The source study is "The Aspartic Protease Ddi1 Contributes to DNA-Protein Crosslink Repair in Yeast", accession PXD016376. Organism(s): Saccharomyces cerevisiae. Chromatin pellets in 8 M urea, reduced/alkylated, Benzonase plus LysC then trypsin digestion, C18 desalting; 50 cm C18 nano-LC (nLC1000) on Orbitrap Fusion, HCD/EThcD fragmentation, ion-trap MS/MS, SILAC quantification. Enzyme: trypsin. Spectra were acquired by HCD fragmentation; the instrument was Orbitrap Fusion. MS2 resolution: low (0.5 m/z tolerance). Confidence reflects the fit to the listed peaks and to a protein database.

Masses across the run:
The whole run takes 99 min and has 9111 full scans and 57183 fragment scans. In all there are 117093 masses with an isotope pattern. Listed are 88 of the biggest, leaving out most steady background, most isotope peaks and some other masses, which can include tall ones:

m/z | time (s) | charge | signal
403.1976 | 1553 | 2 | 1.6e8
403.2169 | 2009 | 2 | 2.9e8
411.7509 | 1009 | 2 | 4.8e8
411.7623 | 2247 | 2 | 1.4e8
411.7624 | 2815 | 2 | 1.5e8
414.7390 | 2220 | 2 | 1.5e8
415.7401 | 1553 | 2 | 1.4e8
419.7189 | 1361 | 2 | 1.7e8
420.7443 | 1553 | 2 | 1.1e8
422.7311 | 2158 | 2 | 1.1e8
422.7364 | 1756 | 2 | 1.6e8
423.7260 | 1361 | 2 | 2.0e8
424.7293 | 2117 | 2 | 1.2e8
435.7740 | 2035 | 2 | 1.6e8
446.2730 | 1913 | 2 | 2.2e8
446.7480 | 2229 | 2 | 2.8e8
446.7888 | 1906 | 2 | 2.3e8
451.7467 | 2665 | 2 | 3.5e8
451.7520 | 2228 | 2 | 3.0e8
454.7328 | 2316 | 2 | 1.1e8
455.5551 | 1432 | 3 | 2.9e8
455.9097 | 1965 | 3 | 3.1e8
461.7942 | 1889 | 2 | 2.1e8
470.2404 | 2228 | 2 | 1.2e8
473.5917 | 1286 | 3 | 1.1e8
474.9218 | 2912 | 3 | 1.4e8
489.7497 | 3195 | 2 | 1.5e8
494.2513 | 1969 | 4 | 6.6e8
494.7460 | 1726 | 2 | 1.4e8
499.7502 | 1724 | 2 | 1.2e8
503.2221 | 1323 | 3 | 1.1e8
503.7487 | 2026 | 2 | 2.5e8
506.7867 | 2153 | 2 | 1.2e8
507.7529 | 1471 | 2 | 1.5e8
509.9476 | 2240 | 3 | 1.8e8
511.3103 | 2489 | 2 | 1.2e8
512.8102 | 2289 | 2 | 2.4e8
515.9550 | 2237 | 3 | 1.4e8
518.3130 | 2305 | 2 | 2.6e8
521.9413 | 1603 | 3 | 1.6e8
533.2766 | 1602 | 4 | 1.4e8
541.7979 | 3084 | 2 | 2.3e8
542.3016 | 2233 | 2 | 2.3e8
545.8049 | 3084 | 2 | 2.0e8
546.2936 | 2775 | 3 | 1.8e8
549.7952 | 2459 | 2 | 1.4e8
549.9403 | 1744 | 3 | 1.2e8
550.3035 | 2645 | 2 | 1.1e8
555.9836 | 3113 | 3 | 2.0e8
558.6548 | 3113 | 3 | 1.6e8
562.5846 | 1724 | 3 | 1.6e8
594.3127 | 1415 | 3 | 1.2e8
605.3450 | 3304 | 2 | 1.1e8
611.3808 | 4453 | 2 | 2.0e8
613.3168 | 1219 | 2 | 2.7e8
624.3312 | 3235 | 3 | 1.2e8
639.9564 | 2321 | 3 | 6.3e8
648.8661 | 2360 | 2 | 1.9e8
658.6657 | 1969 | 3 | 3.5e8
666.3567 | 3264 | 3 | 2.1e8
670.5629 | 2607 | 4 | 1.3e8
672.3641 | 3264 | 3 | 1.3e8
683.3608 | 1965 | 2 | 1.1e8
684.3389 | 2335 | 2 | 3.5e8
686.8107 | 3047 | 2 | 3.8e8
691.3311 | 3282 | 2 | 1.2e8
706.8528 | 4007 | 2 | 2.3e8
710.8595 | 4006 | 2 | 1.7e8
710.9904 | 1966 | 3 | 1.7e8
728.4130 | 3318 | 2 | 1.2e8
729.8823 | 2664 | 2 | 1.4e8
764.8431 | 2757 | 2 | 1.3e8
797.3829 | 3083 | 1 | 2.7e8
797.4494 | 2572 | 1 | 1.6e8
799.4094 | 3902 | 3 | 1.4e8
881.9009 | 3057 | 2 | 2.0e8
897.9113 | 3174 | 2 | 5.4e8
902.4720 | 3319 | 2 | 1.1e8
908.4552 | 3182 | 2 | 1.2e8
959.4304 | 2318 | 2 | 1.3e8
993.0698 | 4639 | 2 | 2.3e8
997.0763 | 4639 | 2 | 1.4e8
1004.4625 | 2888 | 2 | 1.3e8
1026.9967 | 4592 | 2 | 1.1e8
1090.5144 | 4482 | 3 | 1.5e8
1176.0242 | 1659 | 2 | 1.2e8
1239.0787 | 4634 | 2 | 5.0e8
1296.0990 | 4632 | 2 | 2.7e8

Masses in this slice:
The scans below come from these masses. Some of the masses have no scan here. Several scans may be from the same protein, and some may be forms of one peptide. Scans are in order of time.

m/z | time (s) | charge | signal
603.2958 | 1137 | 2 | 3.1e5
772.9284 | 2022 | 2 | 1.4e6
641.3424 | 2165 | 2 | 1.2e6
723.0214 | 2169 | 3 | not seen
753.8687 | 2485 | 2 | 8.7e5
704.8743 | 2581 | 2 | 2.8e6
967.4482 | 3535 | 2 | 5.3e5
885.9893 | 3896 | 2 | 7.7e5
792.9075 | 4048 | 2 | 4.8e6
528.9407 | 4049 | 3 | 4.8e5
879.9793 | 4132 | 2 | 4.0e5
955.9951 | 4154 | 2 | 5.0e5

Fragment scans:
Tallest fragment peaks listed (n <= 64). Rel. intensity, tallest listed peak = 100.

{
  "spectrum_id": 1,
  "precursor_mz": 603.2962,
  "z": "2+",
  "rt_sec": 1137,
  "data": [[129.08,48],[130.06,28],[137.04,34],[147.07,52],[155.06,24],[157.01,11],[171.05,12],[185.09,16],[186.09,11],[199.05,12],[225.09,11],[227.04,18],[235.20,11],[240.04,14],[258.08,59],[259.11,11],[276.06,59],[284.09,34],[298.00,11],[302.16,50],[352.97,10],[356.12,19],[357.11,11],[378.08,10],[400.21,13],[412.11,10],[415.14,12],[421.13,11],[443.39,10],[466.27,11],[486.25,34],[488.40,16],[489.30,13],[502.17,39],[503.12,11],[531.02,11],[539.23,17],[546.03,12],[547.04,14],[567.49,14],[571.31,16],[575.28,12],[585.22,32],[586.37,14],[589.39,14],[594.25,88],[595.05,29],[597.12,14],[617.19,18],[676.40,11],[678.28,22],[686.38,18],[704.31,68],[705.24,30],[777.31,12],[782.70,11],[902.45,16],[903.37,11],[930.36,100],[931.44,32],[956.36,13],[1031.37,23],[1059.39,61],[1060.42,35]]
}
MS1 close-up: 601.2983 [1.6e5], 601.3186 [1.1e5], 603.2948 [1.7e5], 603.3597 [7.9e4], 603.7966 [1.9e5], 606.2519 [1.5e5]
Annotation: 147.07 is y1, 276.06 is y2, 502.17 is y4, 357.11 is b3, 486.25 is b4, 617.19 is b5, 704.31 is b6, 930.36 is b8, 1059.39 is b9, 258.08 is y2-H2O, 227.04 is b2-NH3, 129.08 is a1, 1031.37 is y9-H2O or a9, 594.25 is p-H2O++, 503.12 is y4 13C, 705.24 is b6 13C, 931.44 is b8 13C, 1060.42 is b9 13C
Possible sequences:
1. RSLEMSPEEK (prob. 99%)
Source protein: Trehalose synthase complex regulatory subunit TPS3 (TPS3, P38426)

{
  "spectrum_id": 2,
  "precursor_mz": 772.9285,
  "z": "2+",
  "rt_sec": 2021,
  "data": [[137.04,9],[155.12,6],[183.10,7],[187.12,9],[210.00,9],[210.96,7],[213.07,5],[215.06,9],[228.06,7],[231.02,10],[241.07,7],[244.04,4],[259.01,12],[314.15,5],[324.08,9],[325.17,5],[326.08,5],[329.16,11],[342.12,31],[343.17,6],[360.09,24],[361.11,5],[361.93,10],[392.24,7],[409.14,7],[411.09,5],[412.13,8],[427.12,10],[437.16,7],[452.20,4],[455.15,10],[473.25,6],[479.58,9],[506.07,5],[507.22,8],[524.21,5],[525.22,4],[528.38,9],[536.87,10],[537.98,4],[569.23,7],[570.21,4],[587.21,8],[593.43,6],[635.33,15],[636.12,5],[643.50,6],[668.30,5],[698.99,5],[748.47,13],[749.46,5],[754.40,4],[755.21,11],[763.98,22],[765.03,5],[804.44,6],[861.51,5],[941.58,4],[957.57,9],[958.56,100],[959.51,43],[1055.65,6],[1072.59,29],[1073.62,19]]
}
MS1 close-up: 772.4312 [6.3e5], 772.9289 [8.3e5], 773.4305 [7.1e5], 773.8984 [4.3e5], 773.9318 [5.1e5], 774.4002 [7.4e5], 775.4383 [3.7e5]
Annotation: 155.12 is y1, 392.24 is y3, 507.22 is y4, 635.33 is y5, 748.47 is y6, 861.51 is y7, 958.56 is y8, 1072.59 is y9, 536.87 is y9++, 593.43 is y10++, 259.01 is b2, 360.09 is b3, 473.25 is b4, 587.21 is b5, 137.04 is y1-H2O, 941.58 is y8-NH3, 1055.65 is y9-NH3, 241.07 is b2-H2O, 342.12 is b3-H2O, 455.15 is b4-H2O, 569.23 is b5-H2O, 231.02 is a2, 763.98 is p-H2O++, 361.11 is b3 13C, 749.46 is y6 13C, 959.51 is y8 13C, 1073.62 is y9 13C
Possible sequences:
1. EETLNPIIQDTK(+8)K(+8) (prob. 99%)
Source protein: Inorganic pyrophosphatase (IPP1, P00817)

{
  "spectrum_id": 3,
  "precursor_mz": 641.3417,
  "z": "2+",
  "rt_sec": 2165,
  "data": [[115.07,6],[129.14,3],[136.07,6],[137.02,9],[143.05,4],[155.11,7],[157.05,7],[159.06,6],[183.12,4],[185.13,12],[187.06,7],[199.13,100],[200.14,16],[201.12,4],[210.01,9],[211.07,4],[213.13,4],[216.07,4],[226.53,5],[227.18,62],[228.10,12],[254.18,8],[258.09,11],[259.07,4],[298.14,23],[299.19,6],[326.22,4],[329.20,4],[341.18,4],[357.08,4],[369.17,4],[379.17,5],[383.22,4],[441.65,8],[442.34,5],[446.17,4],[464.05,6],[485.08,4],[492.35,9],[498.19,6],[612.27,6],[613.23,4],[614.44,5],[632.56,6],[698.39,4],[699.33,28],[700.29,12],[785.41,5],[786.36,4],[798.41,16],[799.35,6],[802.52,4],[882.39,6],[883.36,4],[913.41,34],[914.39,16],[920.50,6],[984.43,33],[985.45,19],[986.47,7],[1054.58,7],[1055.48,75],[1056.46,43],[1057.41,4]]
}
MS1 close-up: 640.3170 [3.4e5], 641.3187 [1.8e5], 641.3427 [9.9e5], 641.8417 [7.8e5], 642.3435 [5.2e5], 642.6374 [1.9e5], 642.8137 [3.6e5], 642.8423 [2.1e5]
Annotation: 155.11 is y1, 254.18 is y2, 383.22 is y3, 498.19 is y4, 612.27 is y5, 699.33 is y6, 798.41 is y7, 913.41 is y8, 984.43 is y9, 1055.48 is y10, 227.18 is b2, 298.14 is b3, 369.17 is b4, 137.02 is y1-H2O, 882.39 is b9-NH3, 199.13 is a2, 700.29 is y6 13C, 799.35 is y7 13C, 914.39 is y8 13C, 985.45 is y9 13C, 1056.46 is y10 13C
Possible sequences:
1. LLAADVSNDEVK(+8) (prob. 99%)
Source protein: Trehalose synthase complex regulatory subunit TPS3 (TPS3, P38426)

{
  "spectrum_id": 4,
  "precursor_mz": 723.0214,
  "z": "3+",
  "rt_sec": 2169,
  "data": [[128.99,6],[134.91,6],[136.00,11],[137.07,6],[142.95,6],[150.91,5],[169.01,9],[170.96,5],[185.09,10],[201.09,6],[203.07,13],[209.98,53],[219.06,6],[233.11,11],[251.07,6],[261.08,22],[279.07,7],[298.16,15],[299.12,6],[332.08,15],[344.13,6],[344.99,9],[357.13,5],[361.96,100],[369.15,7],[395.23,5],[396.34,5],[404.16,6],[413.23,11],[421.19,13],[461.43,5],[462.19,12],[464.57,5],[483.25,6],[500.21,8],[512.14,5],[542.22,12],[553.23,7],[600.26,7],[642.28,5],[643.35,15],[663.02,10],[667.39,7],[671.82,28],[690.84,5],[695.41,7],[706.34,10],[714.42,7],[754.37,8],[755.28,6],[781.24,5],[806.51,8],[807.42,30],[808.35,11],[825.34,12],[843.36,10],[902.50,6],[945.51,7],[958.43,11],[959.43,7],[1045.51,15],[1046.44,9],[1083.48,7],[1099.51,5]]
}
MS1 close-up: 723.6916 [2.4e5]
Annotation: 413.23 is y3, 542.22 is y4, 643.35 is y5, 843.36 is y7, 958.43 is y8, 1045.51 is y9, 671.82 is y12++, 667.39 is b6, 754.37 is b7, 825.34 is b8, 706.34 is b14++, 395.23 is y3-H2O, 663.02 is b13++ or y12-H2O++, 807.42 is y15++ or b8-H2O, 959.43 is y8 13C, 1046.44 is y9 13C
Possible sequences:
1. TLHTTLSAPAESDSITEEEK(+8) (prob. 99%)
Source protein: Glycerophosphocholine phosphodiesterase GDE1 (GDE1, Q02979)

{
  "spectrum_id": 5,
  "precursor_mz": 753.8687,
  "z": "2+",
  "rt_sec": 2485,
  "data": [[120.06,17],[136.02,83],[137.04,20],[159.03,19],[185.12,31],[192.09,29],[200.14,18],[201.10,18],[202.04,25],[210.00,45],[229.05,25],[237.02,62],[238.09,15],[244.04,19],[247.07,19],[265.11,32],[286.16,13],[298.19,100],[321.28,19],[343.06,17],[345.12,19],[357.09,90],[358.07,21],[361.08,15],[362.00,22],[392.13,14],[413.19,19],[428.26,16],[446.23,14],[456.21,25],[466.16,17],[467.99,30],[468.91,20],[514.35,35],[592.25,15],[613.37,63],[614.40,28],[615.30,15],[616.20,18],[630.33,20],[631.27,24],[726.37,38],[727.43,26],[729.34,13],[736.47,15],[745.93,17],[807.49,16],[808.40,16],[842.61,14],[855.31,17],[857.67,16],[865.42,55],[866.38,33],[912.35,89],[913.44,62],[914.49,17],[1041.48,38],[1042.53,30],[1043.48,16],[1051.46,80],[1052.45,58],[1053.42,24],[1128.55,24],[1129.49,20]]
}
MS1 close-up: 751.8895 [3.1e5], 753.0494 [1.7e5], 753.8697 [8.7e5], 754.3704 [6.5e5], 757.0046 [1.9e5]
Annotation: 185.12 is y1, 298.19 is y2, 413.19 is y3, 514.35 is y4, 613.37 is y5, 726.37 is y6, 428.26 is y7++, 912.35 is y8, 1041.48 is y9, 1128.55 is y10, 265.11 is b2, 466.16 is b4, 247.07 is b2-H2O, 361.08 is b3-H2O, 237.02 is a2, 614.40 is y5 13C, 913.44 is y8 13C, 1042.53 is y9 13C, 1129.49 is y10 13C
Possible sequences:
1. YTNSEGEIVTDLR(+10) (prob. 99%)
Source protein: Glycerophosphocholine phosphodiesterase GDE1 (GDE1, Q02979)

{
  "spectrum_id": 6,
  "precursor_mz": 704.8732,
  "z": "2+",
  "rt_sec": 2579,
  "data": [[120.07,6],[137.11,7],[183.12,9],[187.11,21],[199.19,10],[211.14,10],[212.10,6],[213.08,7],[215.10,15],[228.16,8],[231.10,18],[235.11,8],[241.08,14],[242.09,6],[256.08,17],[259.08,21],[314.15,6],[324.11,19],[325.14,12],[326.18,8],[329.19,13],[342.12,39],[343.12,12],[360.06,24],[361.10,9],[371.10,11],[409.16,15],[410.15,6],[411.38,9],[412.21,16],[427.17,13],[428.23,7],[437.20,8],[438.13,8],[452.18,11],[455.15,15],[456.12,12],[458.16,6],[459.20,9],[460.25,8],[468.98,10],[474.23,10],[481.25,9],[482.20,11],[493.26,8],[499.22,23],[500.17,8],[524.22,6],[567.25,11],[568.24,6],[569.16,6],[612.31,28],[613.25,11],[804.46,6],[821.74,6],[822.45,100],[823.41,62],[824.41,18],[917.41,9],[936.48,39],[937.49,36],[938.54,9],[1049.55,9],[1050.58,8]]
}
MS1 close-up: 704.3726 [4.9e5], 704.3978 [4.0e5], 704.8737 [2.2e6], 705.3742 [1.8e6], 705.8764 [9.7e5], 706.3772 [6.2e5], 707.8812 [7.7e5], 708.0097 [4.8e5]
Relative to scan 2, the neutral mass is about 136.11 Da lighter. The peaks in common include that scan's b2 and b3. Moved by the same mass: scan 2's y3 to 256.08 (y2 here), y4 to 371.10 (y3 here), y5 to 499.22 (y4 here), y6 to 612.31 (y5 here), y8 to 822.45 (y7 here).
Annotation: 256.08 is y2, 371.10 is y3, 499.22 is y4, 612.31 is y5, 822.45 is y7, 936.48 is y8, 468.98 is y8++, 1049.55 is y9, 259.08 is b2, 360.06 is b3, 137.11 is y1-H2O, 481.25 is y4-H2O, 482.20 is y4-NH3, 804.46 is y7-H2O, 241.08 is b2-H2O, 342.12 is b3-H2O, 455.15 is b4-H2O, 569.16 is b5-H2O, 231.10 is a2, 500.17 is y4 13C, 613.25 is y5 13C, 823.41 is y7 13C
Possible sequences:
1. EETLNPIIQDTK(+8) (prob. 99%)
Source protein: Inorganic pyrophosphatase (IPP1, P00817)

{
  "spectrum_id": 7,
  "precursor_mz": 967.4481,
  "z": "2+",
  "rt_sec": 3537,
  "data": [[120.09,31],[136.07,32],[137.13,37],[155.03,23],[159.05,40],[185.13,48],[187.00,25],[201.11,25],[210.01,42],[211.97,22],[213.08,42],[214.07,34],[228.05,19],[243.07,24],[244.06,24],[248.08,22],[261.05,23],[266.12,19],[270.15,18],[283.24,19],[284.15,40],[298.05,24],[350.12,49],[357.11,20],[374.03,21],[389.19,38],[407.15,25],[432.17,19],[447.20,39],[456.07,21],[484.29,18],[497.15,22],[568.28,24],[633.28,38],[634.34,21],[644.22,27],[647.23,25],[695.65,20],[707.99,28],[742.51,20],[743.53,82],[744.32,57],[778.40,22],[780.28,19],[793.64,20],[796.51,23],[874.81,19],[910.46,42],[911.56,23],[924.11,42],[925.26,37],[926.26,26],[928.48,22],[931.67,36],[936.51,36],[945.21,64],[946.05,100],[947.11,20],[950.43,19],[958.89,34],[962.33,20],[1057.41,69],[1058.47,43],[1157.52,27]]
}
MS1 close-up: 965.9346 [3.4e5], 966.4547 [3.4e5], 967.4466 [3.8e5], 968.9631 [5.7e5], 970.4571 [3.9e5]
Annotation: 155.03 is y1, 284.15 is y2, 447.20 is y3, 633.28 is y4, 910.46 is y6, 1057.41 is y7, 187.00 is b2, 244.06 is b3, 778.40 is b8, 137.13 is y1-H2O, 266.12 is y2-H2O, 647.23 is b7-H2O, 958.89 is p-H2O++, 120.09 is imm F, 136.07 is imm Y, 911.56 is y6 13C, 1058.47 is y7 13C
Possible sequences:
1. VSGSC(cam)SSLVFNYWYEK(+8) (prob. 99%)
Source protein: Polyphosphatase (PPX1, P38698)

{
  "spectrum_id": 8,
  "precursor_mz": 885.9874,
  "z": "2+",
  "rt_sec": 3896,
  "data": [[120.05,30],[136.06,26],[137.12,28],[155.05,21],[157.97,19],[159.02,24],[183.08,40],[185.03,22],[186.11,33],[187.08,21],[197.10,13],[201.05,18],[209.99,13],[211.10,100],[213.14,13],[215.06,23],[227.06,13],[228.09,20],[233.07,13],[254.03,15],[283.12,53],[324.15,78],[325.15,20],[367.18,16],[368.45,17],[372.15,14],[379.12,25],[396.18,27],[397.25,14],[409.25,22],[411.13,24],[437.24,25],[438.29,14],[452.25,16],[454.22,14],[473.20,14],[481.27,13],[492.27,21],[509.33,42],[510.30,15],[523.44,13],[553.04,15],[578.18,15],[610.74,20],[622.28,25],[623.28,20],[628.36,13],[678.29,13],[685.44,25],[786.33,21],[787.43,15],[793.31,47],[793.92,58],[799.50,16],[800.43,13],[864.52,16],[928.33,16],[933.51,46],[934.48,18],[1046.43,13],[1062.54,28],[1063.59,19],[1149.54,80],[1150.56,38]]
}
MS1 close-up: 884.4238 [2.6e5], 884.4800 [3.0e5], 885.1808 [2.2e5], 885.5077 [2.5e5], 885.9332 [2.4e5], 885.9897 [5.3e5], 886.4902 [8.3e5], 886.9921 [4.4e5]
Annotation: 155.05 is y1, 367.18 is y3, 454.22 is y4, 628.36 is y6, 685.44 is y7, 786.33 is y8, 933.51 is y9, 1062.54 is y10, 1149.54 is y11, 793.92 is y15++, 186.11 is b2, 283.12 is b3, 396.18 is b4, 509.33 is b5, 622.28 is b6, 137.12 is y1-H2O, 437.24 is y4-NH3, 379.12 is b4-NH3, 492.27 is b5-NH3, 481.27 is a5, 120.05 is imm F, 510.30 is b5 13C, 934.48 is y9 13C, 1063.59 is y10 13C, 1150.56 is y11 13C
Possible sequences:
1. NAPLLLSEFTGSSSVLK(+8) (prob. 99%)
Source protein: Trehalose synthase complex regulatory subunit TPS3 (TPS3, P38426)

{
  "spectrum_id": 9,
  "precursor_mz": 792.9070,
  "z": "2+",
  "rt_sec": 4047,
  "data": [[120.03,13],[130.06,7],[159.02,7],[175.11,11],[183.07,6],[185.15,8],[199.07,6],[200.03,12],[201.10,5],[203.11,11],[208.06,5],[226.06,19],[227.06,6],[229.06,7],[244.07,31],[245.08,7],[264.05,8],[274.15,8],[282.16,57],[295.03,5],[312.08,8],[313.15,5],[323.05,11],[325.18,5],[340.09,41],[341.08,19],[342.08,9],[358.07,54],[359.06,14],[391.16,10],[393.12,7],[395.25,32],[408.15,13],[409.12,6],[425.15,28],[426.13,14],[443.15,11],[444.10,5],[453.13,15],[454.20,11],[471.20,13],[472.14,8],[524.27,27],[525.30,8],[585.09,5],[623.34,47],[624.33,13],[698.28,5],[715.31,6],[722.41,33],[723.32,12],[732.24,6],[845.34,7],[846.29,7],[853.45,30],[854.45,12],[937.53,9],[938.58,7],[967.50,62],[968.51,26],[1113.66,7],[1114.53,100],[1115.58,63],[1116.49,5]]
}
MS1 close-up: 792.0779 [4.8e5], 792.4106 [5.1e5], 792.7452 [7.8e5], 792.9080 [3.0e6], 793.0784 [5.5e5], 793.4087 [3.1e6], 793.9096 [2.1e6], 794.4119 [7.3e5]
Annotation: 185.15 is y1, 282.16 is y2, 395.25 is y3, 524.27 is y4, 623.34 is y5, 722.41 is y6, 853.45 is y7, 967.50 is y8, 1114.53 is y9, 244.07 is b2, 358.07 is b3, 471.20 is b4, 732.24 is b6, 264.05 is y2-H2O, 226.06 is b2-H2O, 340.09 is b3-H2O, 453.13 is b4-H2O, 715.31 is b6-NH3, 845.34 is b7-H2O, 443.15 is a4, 120.03 is imm F, 359.06 is b3 13C, 525.30 is y4 13C, 624.33 is y5 13C, 723.32 is y6 13C, 854.45 is y7 13C, 968.51 is y8 13C, 1115.58 is y9 13C
Possible sequences:
1. ENNIFNMVVEIPR(+10) (prob. 99%)
Source protein: Inorganic pyrophosphatase (IPP1, P00817)

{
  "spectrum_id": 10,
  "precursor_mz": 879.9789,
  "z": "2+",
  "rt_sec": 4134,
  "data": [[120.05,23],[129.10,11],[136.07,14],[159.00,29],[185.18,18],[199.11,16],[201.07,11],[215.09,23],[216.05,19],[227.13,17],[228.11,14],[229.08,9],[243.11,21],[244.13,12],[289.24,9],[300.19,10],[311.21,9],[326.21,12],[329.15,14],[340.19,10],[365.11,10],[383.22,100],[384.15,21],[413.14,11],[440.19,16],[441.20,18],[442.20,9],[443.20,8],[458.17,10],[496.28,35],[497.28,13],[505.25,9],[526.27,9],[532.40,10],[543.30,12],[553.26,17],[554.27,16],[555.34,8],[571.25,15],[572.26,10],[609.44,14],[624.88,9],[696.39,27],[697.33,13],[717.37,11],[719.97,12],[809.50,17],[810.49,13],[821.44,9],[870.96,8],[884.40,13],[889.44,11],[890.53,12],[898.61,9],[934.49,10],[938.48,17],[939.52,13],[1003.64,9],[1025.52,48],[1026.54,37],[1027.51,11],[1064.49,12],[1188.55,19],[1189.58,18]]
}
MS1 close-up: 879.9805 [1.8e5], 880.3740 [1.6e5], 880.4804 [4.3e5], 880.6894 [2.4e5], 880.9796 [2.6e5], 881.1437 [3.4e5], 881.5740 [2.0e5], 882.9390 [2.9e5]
Annotation: 185.18 is y1, 383.22 is y3, 496.28 is y4, 609.44 is y5, 696.39 is y6, 809.50 is y7, 938.48 is y8, 1025.52 is y9, 1188.55 is y10, 243.11 is b2, 458.17 is b4, 571.25 is b5, 821.44 is b7, 326.21 is b3-H2O, 440.19 is b4-H2O, 441.20 is b4-NH3, 553.26 is b5-H2O, 717.37 is b6-NH3, 215.09 is a2, 543.30 is a5, 870.96 is p-H2O++, 136.07 is imm Y, 384.15 is y3 13C, 497.28 is y4 13C, 697.33 is y6 13C, 939.52 is y8 13C, 1026.54 is y9 13C
Possible sequences:
1. ELTNLYSELSLIPTR(+10) (prob. 99%)
Source protein: Glycerophosphocholine phosphodiesterase GDE1 (GDE1, Q02979)

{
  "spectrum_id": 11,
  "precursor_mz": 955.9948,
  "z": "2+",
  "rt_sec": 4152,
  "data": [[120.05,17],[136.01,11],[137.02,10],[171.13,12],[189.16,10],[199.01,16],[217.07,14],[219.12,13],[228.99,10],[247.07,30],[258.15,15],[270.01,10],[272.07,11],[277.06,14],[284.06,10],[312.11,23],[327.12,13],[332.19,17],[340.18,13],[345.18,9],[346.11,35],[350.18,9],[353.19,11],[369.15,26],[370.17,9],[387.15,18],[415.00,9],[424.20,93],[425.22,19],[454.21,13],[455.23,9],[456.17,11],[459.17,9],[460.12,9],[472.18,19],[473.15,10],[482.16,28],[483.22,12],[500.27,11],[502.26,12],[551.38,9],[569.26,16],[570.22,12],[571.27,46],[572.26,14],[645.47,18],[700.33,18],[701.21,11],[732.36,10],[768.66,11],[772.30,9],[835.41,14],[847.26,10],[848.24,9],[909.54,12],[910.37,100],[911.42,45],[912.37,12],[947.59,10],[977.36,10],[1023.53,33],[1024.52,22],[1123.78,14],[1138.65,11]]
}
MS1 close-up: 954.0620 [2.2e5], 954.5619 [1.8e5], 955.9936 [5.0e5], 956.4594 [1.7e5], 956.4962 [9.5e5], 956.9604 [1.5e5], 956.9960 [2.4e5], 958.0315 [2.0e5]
Annotation: 270.01 is y2, 327.12 is y3, 424.20 is y4, 571.27 is y5, 700.33 is y6, 910.37 is y8, 1023.53 is y9, 217.07 is b2, 387.15 is b4, 500.27 is b5, 199.01 is b2-H2O, 312.11 is b3-H2O, 369.15 is b4-H2O, 482.16 is b5-H2O, 569.26 is b6-H2O, 189.16 is a2, 472.18 is a5, 120.05 is imm F, 370.17 is b4-H2O 13C, 425.22 is y4 13C, 572.26 is y5 13C, 911.42 is y8 13C, 1024.52 is y9 13C
Possible sequences:
1. ESLGLSSDVLPLEFPGDK(+8) (prob. 99%)
Source protein: Rho GDP-dissociation inhibitor (RDI1, Q12434)

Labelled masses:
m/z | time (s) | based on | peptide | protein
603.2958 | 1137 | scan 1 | RSLEMSPEEK | TPS3
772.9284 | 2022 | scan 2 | EETLNPIIQDTK(+8)K(+8) | IPP1
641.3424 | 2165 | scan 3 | LLAADVSNDEVK(+8) | TPS3
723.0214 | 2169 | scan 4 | TLHTTLSAPAESDSITEEEK(+8) | GDE1
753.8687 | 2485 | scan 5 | YTNSEGEIVTDLR(+10) | GDE1
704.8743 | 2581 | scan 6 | EETLNPIIQDTK(+8) | IPP1
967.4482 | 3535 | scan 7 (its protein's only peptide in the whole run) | VSGSC(cam)SSLVFNYWYEK(+8) | PPX1 (rests on one peptide)
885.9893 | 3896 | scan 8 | NAPLLLSEFTGSSSVLK(+8) | TPS3
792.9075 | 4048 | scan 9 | ENNIFNMVVEIPR(+10) | IPP1
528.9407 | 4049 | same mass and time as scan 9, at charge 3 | ENNIFNMVVEIPR(+10) | IPP1
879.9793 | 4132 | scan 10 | ELTNLYSELSLIPTR(+10) | GDE1
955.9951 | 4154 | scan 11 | ESLGLSSDVLPLEFPGDK(+8) | RDI1

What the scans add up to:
- Scans 1, 3 and 8: 3 peptides of Trehalose synthase complex regulatory subunit TPS3 (TPS3, P38426). These scans cover residues 516-527, 691-707 and 727-736 of its 1054 residues.
- Scans 2, 6 and 9: 3 peptides of Inorganic pyrophosphatase (IPP1, P00817). These scans cover residues 40-52 and 63-75 of its 287 residues.
- Scans 4, 5 and 10: 3 peptides of Glycerophosphocholine phosphodiesterase GDE1 (GDE1, Q02979). These scans cover residues 286-300 and 368-400 of its 1223 residues.